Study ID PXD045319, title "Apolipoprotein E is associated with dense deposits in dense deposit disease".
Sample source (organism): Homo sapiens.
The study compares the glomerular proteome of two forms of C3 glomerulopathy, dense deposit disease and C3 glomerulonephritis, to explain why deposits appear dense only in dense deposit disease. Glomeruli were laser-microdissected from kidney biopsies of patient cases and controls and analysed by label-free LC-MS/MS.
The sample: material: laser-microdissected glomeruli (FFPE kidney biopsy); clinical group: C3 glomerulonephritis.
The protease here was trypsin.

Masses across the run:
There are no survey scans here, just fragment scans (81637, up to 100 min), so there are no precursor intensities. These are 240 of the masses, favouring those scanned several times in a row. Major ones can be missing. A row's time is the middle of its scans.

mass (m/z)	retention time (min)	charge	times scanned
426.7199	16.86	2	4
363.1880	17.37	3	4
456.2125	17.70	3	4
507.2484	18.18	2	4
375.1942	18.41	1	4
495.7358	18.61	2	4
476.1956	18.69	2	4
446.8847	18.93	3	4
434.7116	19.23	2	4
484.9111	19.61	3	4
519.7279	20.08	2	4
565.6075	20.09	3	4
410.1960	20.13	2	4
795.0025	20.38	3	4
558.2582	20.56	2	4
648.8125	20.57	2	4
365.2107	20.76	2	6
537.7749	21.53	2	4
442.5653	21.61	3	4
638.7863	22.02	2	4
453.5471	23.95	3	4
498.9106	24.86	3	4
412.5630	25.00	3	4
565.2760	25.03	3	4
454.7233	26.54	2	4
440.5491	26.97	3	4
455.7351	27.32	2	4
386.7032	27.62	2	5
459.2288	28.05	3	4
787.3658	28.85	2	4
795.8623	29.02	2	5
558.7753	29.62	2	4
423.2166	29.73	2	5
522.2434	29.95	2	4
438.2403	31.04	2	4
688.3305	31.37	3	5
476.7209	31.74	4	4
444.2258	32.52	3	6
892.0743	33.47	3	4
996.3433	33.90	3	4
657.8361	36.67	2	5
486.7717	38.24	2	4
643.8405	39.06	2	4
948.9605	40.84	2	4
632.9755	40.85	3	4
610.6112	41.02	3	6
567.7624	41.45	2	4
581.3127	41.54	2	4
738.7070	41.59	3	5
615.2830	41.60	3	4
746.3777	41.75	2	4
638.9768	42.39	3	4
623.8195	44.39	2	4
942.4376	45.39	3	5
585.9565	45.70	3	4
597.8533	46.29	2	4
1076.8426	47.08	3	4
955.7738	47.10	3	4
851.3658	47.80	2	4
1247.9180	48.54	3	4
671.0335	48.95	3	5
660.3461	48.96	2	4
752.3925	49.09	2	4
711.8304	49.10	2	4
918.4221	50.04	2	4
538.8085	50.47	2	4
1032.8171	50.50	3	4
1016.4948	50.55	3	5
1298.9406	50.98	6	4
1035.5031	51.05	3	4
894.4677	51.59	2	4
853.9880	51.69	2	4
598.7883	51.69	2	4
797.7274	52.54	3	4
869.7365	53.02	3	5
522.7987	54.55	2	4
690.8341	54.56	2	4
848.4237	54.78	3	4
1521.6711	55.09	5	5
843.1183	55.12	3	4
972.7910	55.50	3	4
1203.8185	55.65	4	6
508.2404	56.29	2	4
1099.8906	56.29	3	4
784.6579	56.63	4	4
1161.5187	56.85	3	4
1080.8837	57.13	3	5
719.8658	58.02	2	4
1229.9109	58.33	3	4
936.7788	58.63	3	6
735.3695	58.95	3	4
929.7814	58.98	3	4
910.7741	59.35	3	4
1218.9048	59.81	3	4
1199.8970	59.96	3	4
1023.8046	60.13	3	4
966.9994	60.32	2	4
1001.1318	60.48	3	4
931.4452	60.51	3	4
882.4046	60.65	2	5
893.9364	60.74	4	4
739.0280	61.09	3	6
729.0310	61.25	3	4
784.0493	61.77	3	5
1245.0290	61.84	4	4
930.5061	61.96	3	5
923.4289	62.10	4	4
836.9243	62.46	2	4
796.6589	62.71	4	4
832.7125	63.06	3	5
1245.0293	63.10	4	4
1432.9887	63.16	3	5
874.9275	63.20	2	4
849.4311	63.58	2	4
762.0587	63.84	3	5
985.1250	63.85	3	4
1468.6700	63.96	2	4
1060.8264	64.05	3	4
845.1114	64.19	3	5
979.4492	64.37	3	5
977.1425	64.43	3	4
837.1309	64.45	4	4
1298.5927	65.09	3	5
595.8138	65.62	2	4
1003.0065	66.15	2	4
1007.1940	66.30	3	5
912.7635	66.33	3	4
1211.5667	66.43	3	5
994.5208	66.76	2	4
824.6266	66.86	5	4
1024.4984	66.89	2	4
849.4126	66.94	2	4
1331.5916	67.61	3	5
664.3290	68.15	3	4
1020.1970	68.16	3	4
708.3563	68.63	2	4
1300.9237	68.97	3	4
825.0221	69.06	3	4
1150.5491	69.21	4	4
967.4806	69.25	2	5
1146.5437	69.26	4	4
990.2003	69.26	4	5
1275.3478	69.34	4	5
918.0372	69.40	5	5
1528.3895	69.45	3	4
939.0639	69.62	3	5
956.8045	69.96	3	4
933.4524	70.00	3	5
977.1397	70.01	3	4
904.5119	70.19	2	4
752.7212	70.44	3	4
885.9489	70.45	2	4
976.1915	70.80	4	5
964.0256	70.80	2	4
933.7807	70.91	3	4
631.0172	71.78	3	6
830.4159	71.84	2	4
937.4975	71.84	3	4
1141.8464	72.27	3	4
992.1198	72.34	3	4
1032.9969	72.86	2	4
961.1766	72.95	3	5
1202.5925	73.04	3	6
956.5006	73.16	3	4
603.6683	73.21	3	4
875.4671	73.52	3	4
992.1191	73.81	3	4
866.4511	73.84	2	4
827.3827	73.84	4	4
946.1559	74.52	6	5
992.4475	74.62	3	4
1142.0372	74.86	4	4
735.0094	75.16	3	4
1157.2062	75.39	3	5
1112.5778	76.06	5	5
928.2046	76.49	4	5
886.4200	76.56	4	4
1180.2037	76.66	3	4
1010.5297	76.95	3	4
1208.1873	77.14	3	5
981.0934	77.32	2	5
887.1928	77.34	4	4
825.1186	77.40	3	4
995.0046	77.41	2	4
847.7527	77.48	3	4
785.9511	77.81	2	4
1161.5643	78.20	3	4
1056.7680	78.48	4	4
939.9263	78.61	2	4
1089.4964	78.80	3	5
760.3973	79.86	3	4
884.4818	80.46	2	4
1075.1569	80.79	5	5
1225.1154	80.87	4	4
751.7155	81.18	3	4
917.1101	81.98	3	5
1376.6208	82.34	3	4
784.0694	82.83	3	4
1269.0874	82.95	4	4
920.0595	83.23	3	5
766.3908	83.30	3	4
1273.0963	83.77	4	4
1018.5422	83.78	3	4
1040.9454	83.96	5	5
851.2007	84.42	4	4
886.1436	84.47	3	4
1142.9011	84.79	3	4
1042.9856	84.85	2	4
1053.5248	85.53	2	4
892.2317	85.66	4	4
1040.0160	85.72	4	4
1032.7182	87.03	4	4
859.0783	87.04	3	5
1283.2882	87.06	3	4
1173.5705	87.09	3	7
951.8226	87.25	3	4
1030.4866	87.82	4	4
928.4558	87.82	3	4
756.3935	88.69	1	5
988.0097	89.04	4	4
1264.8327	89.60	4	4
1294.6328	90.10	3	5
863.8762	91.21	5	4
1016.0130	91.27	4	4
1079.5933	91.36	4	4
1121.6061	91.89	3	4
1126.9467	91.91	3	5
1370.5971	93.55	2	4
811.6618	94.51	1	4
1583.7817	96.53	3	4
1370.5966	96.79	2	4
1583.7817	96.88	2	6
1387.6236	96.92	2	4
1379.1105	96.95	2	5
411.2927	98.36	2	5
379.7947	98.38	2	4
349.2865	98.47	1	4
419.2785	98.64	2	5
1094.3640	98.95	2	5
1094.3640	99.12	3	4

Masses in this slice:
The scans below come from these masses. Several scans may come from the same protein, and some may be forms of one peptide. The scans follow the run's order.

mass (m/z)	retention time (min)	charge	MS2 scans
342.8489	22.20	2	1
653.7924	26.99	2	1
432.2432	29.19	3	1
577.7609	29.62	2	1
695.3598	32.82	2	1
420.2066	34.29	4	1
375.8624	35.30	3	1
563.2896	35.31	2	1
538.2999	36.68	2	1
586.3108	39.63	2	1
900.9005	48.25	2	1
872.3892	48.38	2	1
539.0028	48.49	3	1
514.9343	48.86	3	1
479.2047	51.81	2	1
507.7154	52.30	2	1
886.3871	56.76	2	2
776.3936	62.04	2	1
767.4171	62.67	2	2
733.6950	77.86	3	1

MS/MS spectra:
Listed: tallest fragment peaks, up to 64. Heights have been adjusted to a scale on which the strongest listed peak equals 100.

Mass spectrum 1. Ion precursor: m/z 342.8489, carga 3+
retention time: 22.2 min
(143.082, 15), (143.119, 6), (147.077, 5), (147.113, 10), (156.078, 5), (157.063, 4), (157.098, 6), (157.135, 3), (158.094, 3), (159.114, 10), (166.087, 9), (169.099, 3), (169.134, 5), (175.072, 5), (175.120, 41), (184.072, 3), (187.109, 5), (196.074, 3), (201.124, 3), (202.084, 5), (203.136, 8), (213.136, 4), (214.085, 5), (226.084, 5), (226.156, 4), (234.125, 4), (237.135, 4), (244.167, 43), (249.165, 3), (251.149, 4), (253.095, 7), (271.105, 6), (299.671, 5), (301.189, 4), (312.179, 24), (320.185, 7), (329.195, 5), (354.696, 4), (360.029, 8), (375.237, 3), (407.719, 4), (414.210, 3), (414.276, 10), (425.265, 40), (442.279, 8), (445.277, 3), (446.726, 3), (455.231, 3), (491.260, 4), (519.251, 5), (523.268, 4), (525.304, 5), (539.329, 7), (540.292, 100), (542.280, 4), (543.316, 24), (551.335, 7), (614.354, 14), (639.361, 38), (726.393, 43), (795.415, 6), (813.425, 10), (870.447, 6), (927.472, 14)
Interpreted peaks:
* 147.08 = internal SS-CO
* 157.06 = internal SS-H2O
* 157.10 = b2
* 158.09 = y1-NH3
* 159.11 = internal SV-CO
* 169.10 = internal SV-H2O
* 175.07 = internal SS
* 175.12 = y1
* 184.07 = internal GGS-H2O
* 187.11 = internal SV
* 202.08 = internal GGS
* 213.14 = y3^2+
* 312.18 = y2
* 320.19 = y5^2+
* 354.70 = y6-H2O^2+
* 425.27 = y3
* 455.23 = y9-H2O^2+
* 523.27 = y4-NH3
* 540.29 = y4
* 639.36 = y5
* 726.39 = y6
* 795.42 = y7-H2O
* 813.43 = y7
* 870.45 = y8
* 927.47 = y9
Match: VGGSSVDLHR [confident]
Source protein: Catenin delta-1 (CTNND1, O60716)

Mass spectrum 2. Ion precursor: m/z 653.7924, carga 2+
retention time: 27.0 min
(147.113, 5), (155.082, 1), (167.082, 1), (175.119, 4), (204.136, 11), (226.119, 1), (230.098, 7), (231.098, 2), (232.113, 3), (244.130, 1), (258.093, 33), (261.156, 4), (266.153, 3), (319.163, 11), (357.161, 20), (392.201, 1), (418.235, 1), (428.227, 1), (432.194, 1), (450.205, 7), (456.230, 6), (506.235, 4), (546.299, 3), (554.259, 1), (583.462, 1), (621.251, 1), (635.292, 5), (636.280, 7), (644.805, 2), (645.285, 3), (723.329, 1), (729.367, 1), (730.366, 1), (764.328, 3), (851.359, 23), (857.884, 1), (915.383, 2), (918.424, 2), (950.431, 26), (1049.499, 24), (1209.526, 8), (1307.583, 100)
Interpreted peaks:
* 147.11 = y1
* 230.10 = a2
* 244.13 = y2-NH3
* 258.09 = b2
* 261.16 = y2
* 357.16 = b3
* 392.20 = y3
* 456.23 = b4
* 506.24 = y4
* 635.29 = y5
* 645.29 = precursor-NH3^2+
* 764.33 = y6
* 851.36 = y7
* 915.38 = b8
* 950.43 = y8
* 1049.50 = y9
* 1209.53 = y10
Match: PC[Carbamidomethyl]VVSEENMNK [confident]
Source protein: Complement factor H-related protein 5 (CFHR5, Q9BXR6)

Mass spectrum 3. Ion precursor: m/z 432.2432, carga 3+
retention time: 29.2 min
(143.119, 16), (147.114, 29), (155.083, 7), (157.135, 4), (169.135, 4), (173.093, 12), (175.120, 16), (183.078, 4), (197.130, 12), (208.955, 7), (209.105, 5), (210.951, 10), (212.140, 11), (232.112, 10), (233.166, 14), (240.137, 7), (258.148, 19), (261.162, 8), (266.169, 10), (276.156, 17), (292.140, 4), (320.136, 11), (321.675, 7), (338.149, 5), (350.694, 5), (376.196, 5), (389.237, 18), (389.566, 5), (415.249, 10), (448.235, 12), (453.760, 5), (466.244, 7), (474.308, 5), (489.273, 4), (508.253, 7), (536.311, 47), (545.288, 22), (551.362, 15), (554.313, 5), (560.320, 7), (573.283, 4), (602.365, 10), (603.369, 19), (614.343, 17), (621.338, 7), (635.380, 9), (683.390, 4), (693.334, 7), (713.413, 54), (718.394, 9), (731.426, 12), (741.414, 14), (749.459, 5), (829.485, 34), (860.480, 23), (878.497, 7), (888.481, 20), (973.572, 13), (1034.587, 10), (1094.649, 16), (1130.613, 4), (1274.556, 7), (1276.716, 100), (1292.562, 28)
Interpreted peaks:
* 147.11 = y1
* 173.09 = a2
* 183.08 = b2-H2O
* 258.15 = y2-H2O
* 276.16 = y2
* 320.14 = b3-H2O
* 321.68 = b6-H2O^2+
* 338.15 = b3
* 389.24 = y3
* 415.25 = y7^2+
* 448.24 = b4-H2O
* 466.24 = b4
* 489.27 = internal VFIE
* 536.31 = y4
* 545.29 = b5-H2O
* 635.38 = y5
* 741.41 = b7-H2O
* 829.49 = y7
* 888.48 = b8-H2O
* 1094.65 = y9
* 1130.61 = b10-H2O
Match: EAHKPPVFIEK [confident]
Source protein: Palladin (PALLD, Q8WX93)

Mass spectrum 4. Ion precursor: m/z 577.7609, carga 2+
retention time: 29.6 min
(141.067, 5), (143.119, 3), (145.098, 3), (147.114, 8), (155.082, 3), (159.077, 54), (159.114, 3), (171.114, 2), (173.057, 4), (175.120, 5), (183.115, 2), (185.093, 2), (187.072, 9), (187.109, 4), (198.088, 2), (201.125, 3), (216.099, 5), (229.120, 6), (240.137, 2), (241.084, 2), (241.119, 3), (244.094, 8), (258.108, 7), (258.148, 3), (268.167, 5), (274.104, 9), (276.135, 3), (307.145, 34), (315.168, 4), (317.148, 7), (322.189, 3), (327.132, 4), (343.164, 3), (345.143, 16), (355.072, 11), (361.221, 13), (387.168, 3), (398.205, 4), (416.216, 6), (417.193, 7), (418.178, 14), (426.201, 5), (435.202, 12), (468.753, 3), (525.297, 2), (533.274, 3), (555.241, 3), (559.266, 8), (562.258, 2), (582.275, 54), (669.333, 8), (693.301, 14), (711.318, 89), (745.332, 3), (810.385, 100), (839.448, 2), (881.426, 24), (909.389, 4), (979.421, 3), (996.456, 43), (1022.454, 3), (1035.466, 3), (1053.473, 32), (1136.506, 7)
Interpreted peaks:
* 141.07 = b2-H2O
* 143.12 = internal AV-CO
* 147.11 = y1
* 159.08 = b2
* 171.11 = internal AV
* 173.06 = internal GD
* 187.07 = internal DA
* 201.13 = internal VE-CO
* 229.12 = internal VE
* 244.09 = internal GDA
* 274.10 = b3
* 276.14 = internal FQ
* 307.15 = y2
* 317.15 = a4
* 327.13 = b4-H2O
* 343.16 = internal GDAV
* 345.14 = b4
* 417.19 = y3-H2O
* 418.18 = y3-NH3
* 426.20 = b5-H2O
* 435.20 = y3
* 555.24 = b6-H2O
* 582.28 = y4
* 693.30 = y5-H2O
* 711.32 = y5
* 810.39 = y6
* 881.43 = y7
* 979.42 = y8-NH3
* 996.46 = y8
* 1035.47 = y9-H2O
* 1053.47 = y9
Match: TGDAVEFQC[Carbamidomethyl]K [confident]
Source protein: Complement factor H-related protein 5 (CFHR5, Q9BXR6)

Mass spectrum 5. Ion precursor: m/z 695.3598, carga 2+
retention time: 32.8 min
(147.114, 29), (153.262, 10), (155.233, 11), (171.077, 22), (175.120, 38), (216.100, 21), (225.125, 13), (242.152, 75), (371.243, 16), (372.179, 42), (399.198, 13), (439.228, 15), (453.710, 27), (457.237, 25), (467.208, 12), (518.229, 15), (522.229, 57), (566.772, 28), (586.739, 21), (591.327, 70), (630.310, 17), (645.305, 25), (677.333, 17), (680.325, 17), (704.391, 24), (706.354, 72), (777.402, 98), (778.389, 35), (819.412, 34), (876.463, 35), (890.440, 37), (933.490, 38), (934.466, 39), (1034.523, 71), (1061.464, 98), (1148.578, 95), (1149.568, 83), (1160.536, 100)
Interpreted peaks:
* 175.12 = y1
* 216.10 = internal NT
* 225.13 = b2-NH3
* 242.15 = b2
* 371.24 = y3
* 439.23 = b4-H2O
* 457.24 = b4
* 591.33 = y5
* 630.31 = y12-NH3^2+
* 706.35 = y6
* 777.40 = y7
* 876.46 = y8
* 933.49 = y9
* 1034.52 = y10
* 1148.58 = y11
Match: LQNTGVADGYPVR [confident]
Source protein: Palladin (PALLD, Q8WX93)

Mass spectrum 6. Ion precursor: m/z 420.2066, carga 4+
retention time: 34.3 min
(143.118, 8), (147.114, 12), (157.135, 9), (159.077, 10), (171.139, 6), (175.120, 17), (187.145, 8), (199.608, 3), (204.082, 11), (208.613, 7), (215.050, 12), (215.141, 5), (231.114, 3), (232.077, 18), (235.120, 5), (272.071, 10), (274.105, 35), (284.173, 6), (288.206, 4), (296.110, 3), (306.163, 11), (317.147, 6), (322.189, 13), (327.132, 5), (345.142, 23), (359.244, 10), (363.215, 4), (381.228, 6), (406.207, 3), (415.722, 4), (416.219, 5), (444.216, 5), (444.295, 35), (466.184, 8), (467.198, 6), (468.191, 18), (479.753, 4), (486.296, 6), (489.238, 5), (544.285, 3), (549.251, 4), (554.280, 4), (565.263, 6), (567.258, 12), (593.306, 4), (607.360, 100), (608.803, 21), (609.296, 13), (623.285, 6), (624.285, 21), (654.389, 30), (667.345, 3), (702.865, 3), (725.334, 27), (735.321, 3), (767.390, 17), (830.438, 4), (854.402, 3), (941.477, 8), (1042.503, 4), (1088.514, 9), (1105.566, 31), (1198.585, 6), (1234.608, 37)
Against scan 4, the neutral mass is about 523.29 Da heavier. Recurring here: scan 4's b2, b3, b4 and y1. Shifted by that mass: that scan's y2 to 830.44 (y6 here), y4 to 1105.57 (y8 here), y5 to 1234.61 (y9 here).
Interpreted peaks:
* 147.11 = y1
* 159.08 = b2
* 274.11 = b3
* 284.17 = y2
* 317.15 = a4
* 327.13 = b4-H2O
* 345.14 = b4
* 363.22 = y3-H2O
* 381.23 = y3
* 415.72 = y6^2+
* 416.22 = a5
* 444.22 = b5
* 479.75 = y7^2+
* 567.26 = b10-NH3^2+
* 608.80 = y9-H2O^2+
* 609.30 = y9-NH3^2+
* 667.35 = y10^2+
* 702.87 = y11^2+
* 830.44 = y6
* 941.48 = y7-NH3
* 1105.57 = y8
* 1234.61 = y9
Match: TGDAVEFQC[Carbamidomethyl]K[Methyl]FPHK [fairly confident]
Source protein: Complement factor H-related protein 5 (CFHR5, Q9BXR6)

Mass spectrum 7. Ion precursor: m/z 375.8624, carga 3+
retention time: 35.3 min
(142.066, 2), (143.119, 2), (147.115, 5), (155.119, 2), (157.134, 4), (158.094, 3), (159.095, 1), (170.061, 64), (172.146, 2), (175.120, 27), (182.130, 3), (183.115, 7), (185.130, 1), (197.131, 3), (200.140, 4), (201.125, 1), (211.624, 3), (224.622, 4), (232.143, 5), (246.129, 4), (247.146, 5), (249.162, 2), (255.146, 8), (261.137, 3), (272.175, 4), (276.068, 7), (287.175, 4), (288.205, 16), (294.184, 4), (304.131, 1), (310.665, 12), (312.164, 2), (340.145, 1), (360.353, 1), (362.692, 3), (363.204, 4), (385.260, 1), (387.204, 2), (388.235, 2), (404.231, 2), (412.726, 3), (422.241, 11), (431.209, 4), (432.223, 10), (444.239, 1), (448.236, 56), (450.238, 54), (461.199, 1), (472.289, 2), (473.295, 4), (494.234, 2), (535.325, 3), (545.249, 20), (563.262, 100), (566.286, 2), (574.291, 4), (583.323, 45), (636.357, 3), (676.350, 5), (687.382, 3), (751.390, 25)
Interpreted peaks:
* 158.09 = y1-NH3
* 172.15 = a2
* 175.12 = y1
* 182.13 = b2-H2O
* 183.12 = b2-NH3
* 200.14 = b2
* 224.62 = y3^2+
* 276.07 = internal DC[Carbamidomethyl]
* 287.18 = b3
* 288.21 = y2
* 422.24 = a4
* 431.21 = y3-NH3
* 432.22 = b4-H2O
* 448.24 = y3
* 450.24 = b4
* 545.25 = y4-H2O
* 563.26 = y4
* 676.35 = y5
Match: KASYLDC[Carbamidomethyl]IR [confident]
Source protein: Serotransferrin (TF, P02787)

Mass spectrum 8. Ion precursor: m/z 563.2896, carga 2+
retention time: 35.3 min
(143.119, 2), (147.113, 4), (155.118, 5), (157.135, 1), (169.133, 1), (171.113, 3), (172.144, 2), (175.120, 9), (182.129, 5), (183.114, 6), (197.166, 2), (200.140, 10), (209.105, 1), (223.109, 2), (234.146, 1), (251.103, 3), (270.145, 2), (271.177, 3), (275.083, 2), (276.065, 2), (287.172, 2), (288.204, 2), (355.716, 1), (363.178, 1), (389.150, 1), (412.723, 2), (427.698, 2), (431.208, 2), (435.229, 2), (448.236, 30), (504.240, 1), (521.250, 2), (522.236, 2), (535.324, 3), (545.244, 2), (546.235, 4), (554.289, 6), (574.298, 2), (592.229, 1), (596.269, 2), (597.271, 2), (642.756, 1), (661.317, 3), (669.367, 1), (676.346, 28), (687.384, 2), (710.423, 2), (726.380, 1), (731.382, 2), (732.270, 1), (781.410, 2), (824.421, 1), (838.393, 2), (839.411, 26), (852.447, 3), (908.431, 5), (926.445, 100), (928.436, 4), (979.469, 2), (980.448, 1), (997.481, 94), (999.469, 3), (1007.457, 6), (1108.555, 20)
The same neutral mass as scan 7, in a different charge state and at about the same time. Shared peaks include scan 7's b2, b3, y1, y2, y3 and y5.
Interpreted peaks:
* 172.14 = a2
* 175.12 = y1
* 182.13 = b2-H2O
* 183.11 = b2-NH3
* 200.14 = b2
* 223.11 = internal SY-CO
* 251.10 = internal SY
* 270.15 = b3-NH3
* 271.18 = y2-NH3
* 276.07 = internal DC[Carbamidomethyl]
* 287.17 = b3
* 288.20 = y2
* 389.15 = internal LDC[Carbamidomethyl]
* 431.21 = y3-NH3
* 435.23 = internal ASYL
* 448.24 = y3
* 546.24 = y4-NH3
* 554.29 = precursor-H2O^2+
* 661.32 = b6-NH3
* 676.35 = y5
* 839.41 = y6
* 908.43 = y7-H2O
* 926.45 = y7
* 979.47 = y8-H2O
* 980.45 = y8-NH3
* 997.48 = y8
Match: KASYLDC[Carbamidomethyl]IR [confident]
Source protein: Serotransferrin (TF, P02787)

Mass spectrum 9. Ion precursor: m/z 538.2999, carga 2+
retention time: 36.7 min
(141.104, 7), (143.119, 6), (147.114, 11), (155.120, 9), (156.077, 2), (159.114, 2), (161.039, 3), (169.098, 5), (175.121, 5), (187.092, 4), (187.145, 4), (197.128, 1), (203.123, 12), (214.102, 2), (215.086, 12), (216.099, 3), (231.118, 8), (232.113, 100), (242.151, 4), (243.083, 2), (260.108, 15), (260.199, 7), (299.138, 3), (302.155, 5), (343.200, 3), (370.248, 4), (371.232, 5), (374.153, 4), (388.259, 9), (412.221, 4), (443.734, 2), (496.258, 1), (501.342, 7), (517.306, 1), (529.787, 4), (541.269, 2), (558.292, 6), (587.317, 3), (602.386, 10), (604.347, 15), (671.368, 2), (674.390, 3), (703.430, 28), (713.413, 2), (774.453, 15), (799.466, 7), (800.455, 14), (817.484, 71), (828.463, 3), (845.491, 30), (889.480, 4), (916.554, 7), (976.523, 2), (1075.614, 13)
Interpreted peaks:
* 175.12 = y1
* 203.12 = a2
* 231.12 = b2
* 242.15 = internal AAV
* 302.16 = b3
* 343.20 = internal TQL
* 529.79 = precursor-NH3^2+
* 587.32 = y5-NH3
* 604.35 = y5
* 774.45 = y7
* 828.46 = y8-NH3
* 845.49 = y8
Match: VMAAVSTQLR [confident]
Source protein: Rho family-interacting cell polarization regulator 1 (RIPOR1, Q6ZS17)

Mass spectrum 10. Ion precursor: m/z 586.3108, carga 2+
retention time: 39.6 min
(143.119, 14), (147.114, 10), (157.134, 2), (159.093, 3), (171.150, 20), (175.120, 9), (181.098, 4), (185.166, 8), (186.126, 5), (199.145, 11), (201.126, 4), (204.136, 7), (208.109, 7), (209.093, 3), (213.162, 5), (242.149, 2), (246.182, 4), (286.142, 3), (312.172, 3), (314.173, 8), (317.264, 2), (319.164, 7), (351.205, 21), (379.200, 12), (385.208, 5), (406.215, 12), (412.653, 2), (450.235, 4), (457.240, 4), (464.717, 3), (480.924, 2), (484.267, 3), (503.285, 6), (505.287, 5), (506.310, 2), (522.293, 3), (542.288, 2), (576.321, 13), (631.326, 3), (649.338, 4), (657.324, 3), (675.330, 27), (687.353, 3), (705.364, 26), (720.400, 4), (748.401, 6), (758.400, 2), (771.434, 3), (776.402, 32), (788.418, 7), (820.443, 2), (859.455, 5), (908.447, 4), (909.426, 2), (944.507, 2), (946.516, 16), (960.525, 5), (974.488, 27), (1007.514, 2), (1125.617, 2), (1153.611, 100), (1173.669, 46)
Interpreted peaks:
* 147.11 = y1
* 208.11 = b2-H2O
* 209.09 = b2-NH3
* 246.18 = y2
* 379.20 = b4-NH3
* 406.22 = y3
* 450.24 = b5-NH3
* 505.29 = y4
* 576.32 = y5
* 649.34 = b7-H2O
* 687.35 = y6-H2O
* 705.36 = y6
* 748.40 = b8-H2O
* 758.40 = y7-H2O
* 776.40 = y7
* 908.45 = b9-H2O
* 909.43 = b9-NH3
* 946.52 = y9
* 1007.51 = b10-H2O
Match: QPGLAEAVC[Carbamidomethyl]VK [confident]
Source protein: Rho family-interacting cell polarization regulator 1 (RIPOR1, Q6ZS17)
Probable co-eluting peptide: VVDALGNAIDGK, 2+, precursor 586.32. Ions: b2 199.15, y2 204.14, b3 314.17, y3 319.16, b4 385.21, y5 503.29

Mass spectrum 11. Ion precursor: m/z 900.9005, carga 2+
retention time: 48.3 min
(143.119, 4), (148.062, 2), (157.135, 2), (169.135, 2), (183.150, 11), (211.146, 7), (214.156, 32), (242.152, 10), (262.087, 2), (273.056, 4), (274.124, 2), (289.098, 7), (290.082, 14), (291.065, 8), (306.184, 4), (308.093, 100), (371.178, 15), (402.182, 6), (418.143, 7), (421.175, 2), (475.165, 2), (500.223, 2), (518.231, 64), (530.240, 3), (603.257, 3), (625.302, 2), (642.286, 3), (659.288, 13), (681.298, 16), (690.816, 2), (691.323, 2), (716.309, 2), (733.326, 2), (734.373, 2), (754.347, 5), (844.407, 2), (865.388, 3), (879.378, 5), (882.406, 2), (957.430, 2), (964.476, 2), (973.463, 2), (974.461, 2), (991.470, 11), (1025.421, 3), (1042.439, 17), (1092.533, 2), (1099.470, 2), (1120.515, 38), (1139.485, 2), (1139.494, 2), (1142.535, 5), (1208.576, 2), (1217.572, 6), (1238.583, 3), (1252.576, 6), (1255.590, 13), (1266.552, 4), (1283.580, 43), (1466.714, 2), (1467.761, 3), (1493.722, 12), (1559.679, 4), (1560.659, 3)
Interpreted peaks:
* 148.06 = y1
* 183.15 = internal PI-CO
* 211.15 = internal PI
* 214.16 = a2
* 242.15 = b2
* 274.12 = internal IC[Carbamidomethyl]
* 289.10 = internal C[Carbamidomethyl]Q
* 290.08 = y2-H2O
* 308.09 = y2
* 371.18 = internal PIC[Carbamidomethyl]
* 402.18 = b3
* 418.14 = internal C[Carbamidomethyl]QE
* 421.18 = y3
* 475.17 = internal C[Carbamidomethyl]QEG
* 500.22 = y4-H2O
* 518.23 = y4
* 530.24 = b4
* 642.29 = b10^2+
* 659.29 = b5
* 681.30 = y5
* 690.82 = b11^2+
* 691.32 = y11-H2O^2+
* 716.31 = b6
* 844.41 = b7
* 973.46 = b8-H2O
* 974.46 = b8-H2O M+1
* 991.47 = b8
* 1120.52 = b9
* 1142.54 = y9
* 1255.59 = a10
* 1266.55 = b10-NH3
* 1283.58 = b10
* 1493.72 = b12
* 1559.68 = y12
Match: [Carbamidomethyl]-AIC[Carbamidomethyl]QEGKFEYPIC[Carbamidomethyl]E [leaning]
Source protein: Complement factor H-related protein 5 (CFHR5, Q9BXR6), if the peptide is right

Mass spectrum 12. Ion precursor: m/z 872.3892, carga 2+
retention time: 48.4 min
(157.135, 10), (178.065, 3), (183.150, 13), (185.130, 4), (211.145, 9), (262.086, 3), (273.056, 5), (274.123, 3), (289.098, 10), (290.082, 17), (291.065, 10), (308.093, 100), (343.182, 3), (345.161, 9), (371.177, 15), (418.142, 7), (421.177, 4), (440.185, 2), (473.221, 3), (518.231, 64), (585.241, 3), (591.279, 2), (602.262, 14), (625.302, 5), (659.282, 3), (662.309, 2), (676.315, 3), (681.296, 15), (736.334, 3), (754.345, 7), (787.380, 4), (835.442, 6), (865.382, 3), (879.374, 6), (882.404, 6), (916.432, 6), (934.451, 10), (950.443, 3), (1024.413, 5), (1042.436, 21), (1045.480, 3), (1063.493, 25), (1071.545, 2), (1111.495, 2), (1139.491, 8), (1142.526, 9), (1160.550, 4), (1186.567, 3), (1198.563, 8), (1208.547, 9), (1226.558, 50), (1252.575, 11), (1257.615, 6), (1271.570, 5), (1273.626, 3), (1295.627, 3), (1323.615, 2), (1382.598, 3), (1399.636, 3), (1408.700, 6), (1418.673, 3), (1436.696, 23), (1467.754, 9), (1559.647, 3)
Interpreted peaks:
* 157.14 = a2
* 183.15 = internal PI-CO
* 185.13 = b2
* 211.15 = internal PI
* 274.12 = internal IC[Carbamidomethyl]
* 289.10 = internal C[Carbamidomethyl]Q
* 290.08 = y2-H2O
* 308.09 = y2
* 345.16 = b3
* 371.18 = internal PIC[Carbamidomethyl]
* 418.14 = internal C[Carbamidomethyl]QE
* 421.18 = y3
* 440.19 = internal FEY
* 473.22 = b4
* 518.23 = y4
* 585.24 = b5-NH3
* 602.26 = b5
* 659.28 = b6
* 662.31 = b11^2+
* 681.30 = y5
* 787.38 = b7
* 916.43 = b8-H2O
* 934.45 = b8
* 1045.48 = b9-H2O
* 1063.49 = b9
* 1142.53 = y9
* 1198.56 = a10
* 1208.55 = b10-H2O
* 1226.56 = b10
* 1271.57 = y10
* 1323.62 = b11
* 1382.60 = y11-NH3
* 1399.64 = y11
* 1408.70 = a12
* 1418.67 = b12-H2O
* 1436.70 = b12
* 1559.65 = y12
Match: AIC[Carbamidomethyl]QEGKFEYPIC[Carbamidomethyl]E [confident]
Source protein: Complement factor H-related protein 5 (CFHR5, Q9BXR6)

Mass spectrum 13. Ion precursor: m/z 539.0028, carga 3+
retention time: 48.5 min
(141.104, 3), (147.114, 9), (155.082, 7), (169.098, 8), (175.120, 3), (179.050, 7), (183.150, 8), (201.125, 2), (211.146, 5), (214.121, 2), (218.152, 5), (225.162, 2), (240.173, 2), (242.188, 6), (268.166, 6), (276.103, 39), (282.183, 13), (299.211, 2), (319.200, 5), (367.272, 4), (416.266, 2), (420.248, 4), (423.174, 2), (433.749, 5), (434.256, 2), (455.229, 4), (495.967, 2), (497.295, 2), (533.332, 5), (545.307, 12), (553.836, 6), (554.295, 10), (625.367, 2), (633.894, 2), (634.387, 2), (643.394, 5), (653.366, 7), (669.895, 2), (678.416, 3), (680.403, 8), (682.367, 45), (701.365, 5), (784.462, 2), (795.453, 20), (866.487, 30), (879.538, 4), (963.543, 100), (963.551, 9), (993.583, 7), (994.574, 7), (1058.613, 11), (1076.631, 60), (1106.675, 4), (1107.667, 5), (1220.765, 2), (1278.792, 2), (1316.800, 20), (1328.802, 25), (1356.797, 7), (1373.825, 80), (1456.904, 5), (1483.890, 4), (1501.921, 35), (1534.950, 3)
Interpreted peaks: nothing assigned
Match: unidentified

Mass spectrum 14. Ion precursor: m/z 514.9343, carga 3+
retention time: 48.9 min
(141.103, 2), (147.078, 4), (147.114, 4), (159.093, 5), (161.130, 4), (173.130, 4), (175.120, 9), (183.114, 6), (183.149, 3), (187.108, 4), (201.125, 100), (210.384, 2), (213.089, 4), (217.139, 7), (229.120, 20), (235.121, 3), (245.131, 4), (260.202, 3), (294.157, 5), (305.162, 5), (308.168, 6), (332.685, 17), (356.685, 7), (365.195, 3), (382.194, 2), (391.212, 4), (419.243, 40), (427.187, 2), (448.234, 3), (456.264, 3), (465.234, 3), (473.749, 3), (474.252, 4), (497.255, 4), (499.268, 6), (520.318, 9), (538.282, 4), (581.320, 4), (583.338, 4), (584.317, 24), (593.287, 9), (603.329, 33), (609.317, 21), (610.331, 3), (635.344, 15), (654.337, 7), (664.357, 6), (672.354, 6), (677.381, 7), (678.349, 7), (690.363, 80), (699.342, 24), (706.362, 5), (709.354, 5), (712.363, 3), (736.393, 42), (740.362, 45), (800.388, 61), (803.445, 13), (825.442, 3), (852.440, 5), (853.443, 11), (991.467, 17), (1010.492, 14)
Interpreted peaks:
* 175.12 = y1
* 217.14 = a2
* 245.13 = b2
* 305.16 = b5^2+
* 365.20 = internal HK[Formyl]A
* 382.19 = b3
* 391.21 = internal PHK[Formyl]
* 419.24 = y3
* 499.27 = y4-NH3
* 538.28 = b4
* 581.32 = y10^2+
* 593.29 = internal PHK[Formyl]AM
* 603.33 = y5
* 609.32 = b5
* 672.35 = y6-H2O
* 690.36 = y6
* 712.36 = a6
* 740.36 = b6
* 803.45 = y7
* 853.44 = b7
* 1010.49 = b9-NH3
Match: FPHK[Formyl]AMISSPPFR [fairly confident]
Source protein: Complement factor H-related protein 5 (CFHR5, Q9BXR6)

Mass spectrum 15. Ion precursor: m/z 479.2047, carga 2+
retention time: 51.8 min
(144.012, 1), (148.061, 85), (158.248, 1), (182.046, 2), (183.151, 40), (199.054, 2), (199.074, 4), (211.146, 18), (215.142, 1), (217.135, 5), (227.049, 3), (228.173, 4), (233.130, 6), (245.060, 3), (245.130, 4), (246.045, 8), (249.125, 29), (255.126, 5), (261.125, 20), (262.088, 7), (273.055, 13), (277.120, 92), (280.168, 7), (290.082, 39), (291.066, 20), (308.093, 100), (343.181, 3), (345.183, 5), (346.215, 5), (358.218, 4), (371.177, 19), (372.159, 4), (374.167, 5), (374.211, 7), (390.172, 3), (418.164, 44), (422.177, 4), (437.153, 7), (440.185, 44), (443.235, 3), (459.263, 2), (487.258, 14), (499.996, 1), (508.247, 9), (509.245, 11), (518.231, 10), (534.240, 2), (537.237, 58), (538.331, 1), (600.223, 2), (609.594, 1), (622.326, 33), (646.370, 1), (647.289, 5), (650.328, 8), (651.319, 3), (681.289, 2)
Compared with scan 12, this peptide measures about 786.37 Da lighter. The peaks in common include that scan's y2, y4 and y5. Moved by the same mass: that scan's b9 to 277.12 (b2 here), b10 to 440.19 (b3 here), b11 to 537.24 (b4 here), b12 to 650.33 (b5 here).
Interpreted peaks:
* 148.06 = y1
* 183.15 = internal PI-CO
* 211.15 = internal PI
* 233.13 = internal YP-CO
* 249.13 = a2
* 261.13 = internal YP
* 277.12 = b2
* 290.08 = y2-H2O
* 308.09 = y2
* 371.18 = internal PIC[Carbamidomethyl]
* 374.21 = internal YPI
* 422.18 = b3-H2O
* 440.19 = b3
* 509.25 = a4
* 518.23 = y4
* 534.24 = internal YPIC[Carbamidomethyl]
* 537.24 = b4
* 622.33 = a5
* 650.33 = b5
* 681.29 = y5
Match: FEYPIC[Carbamidomethyl]E [confident]
Source protein: Complement factor H-related protein 5 (CFHR5, Q9BXR6)

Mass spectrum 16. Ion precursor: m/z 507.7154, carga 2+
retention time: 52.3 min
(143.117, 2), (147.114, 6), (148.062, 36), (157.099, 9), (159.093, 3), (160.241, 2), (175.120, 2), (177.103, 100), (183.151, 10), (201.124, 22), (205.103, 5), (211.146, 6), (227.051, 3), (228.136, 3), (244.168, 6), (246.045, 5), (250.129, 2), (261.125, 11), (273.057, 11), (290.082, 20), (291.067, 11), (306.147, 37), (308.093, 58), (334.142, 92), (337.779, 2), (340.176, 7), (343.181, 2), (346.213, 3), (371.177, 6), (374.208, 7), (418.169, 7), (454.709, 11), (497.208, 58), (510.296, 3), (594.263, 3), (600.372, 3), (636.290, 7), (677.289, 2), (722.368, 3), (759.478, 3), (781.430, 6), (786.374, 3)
Against scan 15, the neutral mass is about 57.02 Da heavier. Recurring here: that scan's y1 and y2. Moved by the same mass: scan 15's b2 to 334.14, b3 to 497.21, b4 to 594.26.
Interpreted peaks:
* 148.06 = y1
* 177.10 = a1
* 183.15 = internal PI-CO
* 211.15 = internal PI
* 261.13 = internal YP
* 290.08 = y2-H2O
* 306.15 = a2
* 308.09 = y2
* 334.14 = b2
* 371.18 = internal PIC[Carbamidomethyl]
* 374.21 = internal YPI
* 497.21 = b3
* 594.26 = b4
Match: [Carbamidomethyl]-FEYPIC[Carbamidomethyl]E [leaning]
Source protein: Complement factor H-related protein 5 (CFHR5, Q9BXR6), if the peptide is right

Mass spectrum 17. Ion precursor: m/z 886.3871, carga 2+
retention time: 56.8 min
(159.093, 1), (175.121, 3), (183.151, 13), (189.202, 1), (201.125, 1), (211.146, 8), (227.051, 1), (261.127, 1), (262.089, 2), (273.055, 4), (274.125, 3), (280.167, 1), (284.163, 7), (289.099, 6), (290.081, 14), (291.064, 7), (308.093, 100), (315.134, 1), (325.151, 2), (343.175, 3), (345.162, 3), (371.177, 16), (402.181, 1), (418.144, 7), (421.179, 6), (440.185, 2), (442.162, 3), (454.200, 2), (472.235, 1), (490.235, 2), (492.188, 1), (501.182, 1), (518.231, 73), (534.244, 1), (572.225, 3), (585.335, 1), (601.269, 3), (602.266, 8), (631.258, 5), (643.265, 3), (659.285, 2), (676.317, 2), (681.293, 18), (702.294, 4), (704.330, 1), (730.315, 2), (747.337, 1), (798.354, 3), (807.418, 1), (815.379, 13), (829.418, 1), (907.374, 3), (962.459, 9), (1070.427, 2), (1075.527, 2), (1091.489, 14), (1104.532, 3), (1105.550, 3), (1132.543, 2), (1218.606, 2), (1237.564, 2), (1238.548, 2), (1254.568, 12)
Compared with scan 12, this peptide measures about 28.00 Da heavier. Recurring here: scan 12's b3, b5, b6, y2, y3, y4 and y5. Moved by the same mass, divided by the ion's charge: that scan's b7 to 815.38, b8 to 962.46, b9 to 1091.49, b10 to 1254.57, b11^2+ to 676.32.
Interpreted peaks:
* 183.15 = internal PI-CO
* 211.15 = internal PI
* 261.13 = internal YP
* 274.13 = internal IC[Carbamidomethyl]
* 289.10 = internal C[Carbamidomethyl]Q
* 290.08 = y2-H2O
* 308.09 = y2
* 315.13 = internal QEG
* 345.16 = b3
* 371.18 = internal PIC[Carbamidomethyl]
* 402.18 = internal IC[Carbamidomethyl]Q
* 418.14 = internal C[Carbamidomethyl]QE
* 421.18 = y3
* 440.19 = internal FEY
* 490.24 = internal EGK[Formyl]F
* 518.23 = y4
* 534.24 = internal YPIC[Carbamidomethyl]
* 602.27 = b5
* 659.29 = b6
* 676.32 = b11^2+
* 681.29 = y5
* 798.35 = b7-NH3
* 815.38 = b7
* 962.46 = b8
* 1091.49 = b9
* 1254.57 = b10
Match: AIC[Carbamidomethyl]QEGK[Formyl]FEYPIC[Carbamidomethyl]E [fairly confident]
Source protein: Complement factor H-related protein 5 (CFHR5, Q9BXR6)

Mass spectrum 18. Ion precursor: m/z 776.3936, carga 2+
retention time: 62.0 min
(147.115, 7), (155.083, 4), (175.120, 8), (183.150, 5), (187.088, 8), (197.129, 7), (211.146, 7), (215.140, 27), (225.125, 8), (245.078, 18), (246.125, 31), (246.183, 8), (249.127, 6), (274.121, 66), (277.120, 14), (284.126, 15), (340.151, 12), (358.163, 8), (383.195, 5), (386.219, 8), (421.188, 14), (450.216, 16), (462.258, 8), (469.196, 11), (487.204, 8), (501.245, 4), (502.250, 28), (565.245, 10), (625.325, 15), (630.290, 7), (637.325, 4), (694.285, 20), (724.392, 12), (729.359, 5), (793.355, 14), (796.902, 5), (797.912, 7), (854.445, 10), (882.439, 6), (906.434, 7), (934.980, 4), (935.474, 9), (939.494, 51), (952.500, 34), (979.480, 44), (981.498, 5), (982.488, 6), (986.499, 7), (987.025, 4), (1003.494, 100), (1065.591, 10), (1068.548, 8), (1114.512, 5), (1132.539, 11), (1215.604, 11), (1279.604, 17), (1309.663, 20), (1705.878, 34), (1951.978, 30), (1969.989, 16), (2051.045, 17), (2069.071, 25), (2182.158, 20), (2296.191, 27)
Interpreted peaks:
* 147.12 = y1
* 215.14 = a2
* 225.13 = b2-H2O
* 246.18 = y2
* 340.15 = b3-H2O
* 358.16 = b3
* 462.26 = y4
* 469.20 = b4-H2O
* 487.20 = b4
* 625.33 = y5
* 724.39 = y6
* 935.47 = y8-NH3
* 952.50 = y8
* 1065.59 = y9
* 1309.66 = y11
Match: EIDELVEVYTDVK [confident]
Source protein: Deoxyribonuclease gamma (DNASE1L3, Q13609)
Probable co-eluting peptide: SWFEPLVEDM[Oxidation]QR, 2+, precursor 776.86. Ions: y1 175.12, b2 274.12, b3 421.19, y3 450.22, y4 565.25, y5 694.29, y6 793.36, y8 1003.49, y9 1132.54, y10 1279.60

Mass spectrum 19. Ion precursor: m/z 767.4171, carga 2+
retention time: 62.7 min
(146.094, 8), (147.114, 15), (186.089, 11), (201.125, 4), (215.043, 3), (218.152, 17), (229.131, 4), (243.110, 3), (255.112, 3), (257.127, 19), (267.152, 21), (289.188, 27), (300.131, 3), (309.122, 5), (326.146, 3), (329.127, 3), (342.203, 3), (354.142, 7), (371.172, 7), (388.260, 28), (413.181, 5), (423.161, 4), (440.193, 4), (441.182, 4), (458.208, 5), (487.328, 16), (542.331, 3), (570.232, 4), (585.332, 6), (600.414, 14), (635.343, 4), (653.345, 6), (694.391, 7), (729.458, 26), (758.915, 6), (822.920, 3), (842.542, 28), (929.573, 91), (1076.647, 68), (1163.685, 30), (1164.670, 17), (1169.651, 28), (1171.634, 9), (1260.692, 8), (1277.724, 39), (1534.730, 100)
Interpreted peaks:
* 147.11 = y1
* 186.09 = internal GQ
* 201.13 = y2-NH3
* 218.15 = y2
* 229.13 = a3
* 243.11 = internal QN
* 257.13 = b3
* 289.19 = y3
* 300.13 = internal GQN
* 342.20 = internal ELV
* 354.14 = b4-NH3
* 371.17 = b4
* 388.26 = y4
* 440.19 = b5-H2O
* 441.18 = b5-NH3
* 458.21 = b5
* 487.33 = y5
* 600.41 = y6
* 694.39 = y13-H2O^2+
* 729.46 = y7
* 758.92 = precursor-NH3^2+
* 842.54 = y8
* 929.57 = y9
* 1076.65 = y10
* 1163.69 = y11
* 1260.69 = y12-NH3
* 1277.72 = y12
Match: AGQNSFSLELVVAAK [confident]
Source protein: Palladin (PALLD, Q8WX93)

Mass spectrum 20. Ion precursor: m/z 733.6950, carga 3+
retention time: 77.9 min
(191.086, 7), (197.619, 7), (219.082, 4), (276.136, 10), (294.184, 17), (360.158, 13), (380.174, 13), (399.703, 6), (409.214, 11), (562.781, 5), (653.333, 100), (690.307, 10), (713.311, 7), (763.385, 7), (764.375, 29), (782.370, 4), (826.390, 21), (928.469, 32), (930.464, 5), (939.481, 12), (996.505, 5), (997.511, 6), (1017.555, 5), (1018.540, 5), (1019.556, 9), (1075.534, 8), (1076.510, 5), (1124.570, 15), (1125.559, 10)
Interpreted peaks:
* 191.09 = a2
* 219.08 = b2
* 276.14 = internal QF
* 294.18 = y2
* 360.16 = internal PFD
* 409.21 = y3
* 562.78 = b11^2+
* 653.33 = y5
* 713.31 = b7
* 763.39 = y6-H2O
* 764.38 = y6-NH3
* 826.39 = b8
* 928.47 = y7
* 939.48 = b9
* 996.51 = b10
* 997.51 = b10 M+1
* 1075.53 = y8
* 1124.57 = b11
Match: MSAQTHGLLGQFFQPFDFK [confident]
Source protein: Inter-alpha-trypsin inhibitor heavy chain H3 (ITIH3, Q06033)

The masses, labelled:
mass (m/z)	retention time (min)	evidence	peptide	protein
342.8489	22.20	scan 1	VGGSSVDLHR	CTNND1
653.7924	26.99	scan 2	PC[Carbamidomethyl]VVSEENMNK	CFHR5
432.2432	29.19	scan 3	EAHKPPVFIEK	PALLD
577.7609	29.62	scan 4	TGDAVEFQC[Carbamidomethyl]K	CFHR5
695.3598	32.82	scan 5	LQNTGVADGYPVR	PALLD
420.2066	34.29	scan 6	TGDAVEFQC[Carbamidomethyl]K[Methyl]FPHK	CFHR5
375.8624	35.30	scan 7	KASYLDC[Carbamidomethyl]IR	TF
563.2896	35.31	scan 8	KASYLDC[Carbamidomethyl]IR	TF
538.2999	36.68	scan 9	VMAAVSTQLR	RIPOR1
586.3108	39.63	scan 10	QPGLAEAVC[Carbamidomethyl]VK	RIPOR1
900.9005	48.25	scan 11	[Carbamidomethyl]-AIC[Carbamidomethyl]QEGKFEYPIC[Carbamidomethyl]E (uncertain)	CFHR5, if the peptide is right
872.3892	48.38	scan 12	AIC[Carbamidomethyl]QEGKFEYPIC[Carbamidomethyl]E	CFHR5
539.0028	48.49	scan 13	unknown	-
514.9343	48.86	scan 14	FPHK[Formyl]AMISSPPFR	CFHR5
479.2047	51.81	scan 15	FEYPIC[Carbamidomethyl]E	CFHR5
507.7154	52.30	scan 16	[Carbamidomethyl]-FEYPIC[Carbamidomethyl]E (uncertain)	CFHR5, if the peptide is right
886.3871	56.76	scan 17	AIC[Carbamidomethyl]QEGK[Formyl]FEYPIC[Carbamidomethyl]E	CFHR5
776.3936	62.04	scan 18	EIDELVEVYTDVK	DNASE1L3
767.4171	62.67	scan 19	AGQNSFSLELVVAAK	PALLD
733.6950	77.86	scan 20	MSAQTHGLLGQFFQPFDFK	ITIH3

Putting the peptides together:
- Scans 2, 4, 6, 12, 14, 15 and 17: 6 peptides of Complement factor H-related protein 5 (CFHR5, Q9BXR6). These scans cover residues 506-516 and 533-569 of its 569 residues. Scans 11 and 16 may belong here too.
- Scans 3, 5 and 19: 3 peptides of Palladin (PALLD, Q8WX93). These scans cover residues 1214-1252 of its 1383 residues.
- Scans 9 and 10: 2 peptides of Rho family-interacting cell polarization regulator 1 (RIPOR1, Q6ZS17). These scans cover residues 1008-1018 and 1113-1122 of its 1223 residues.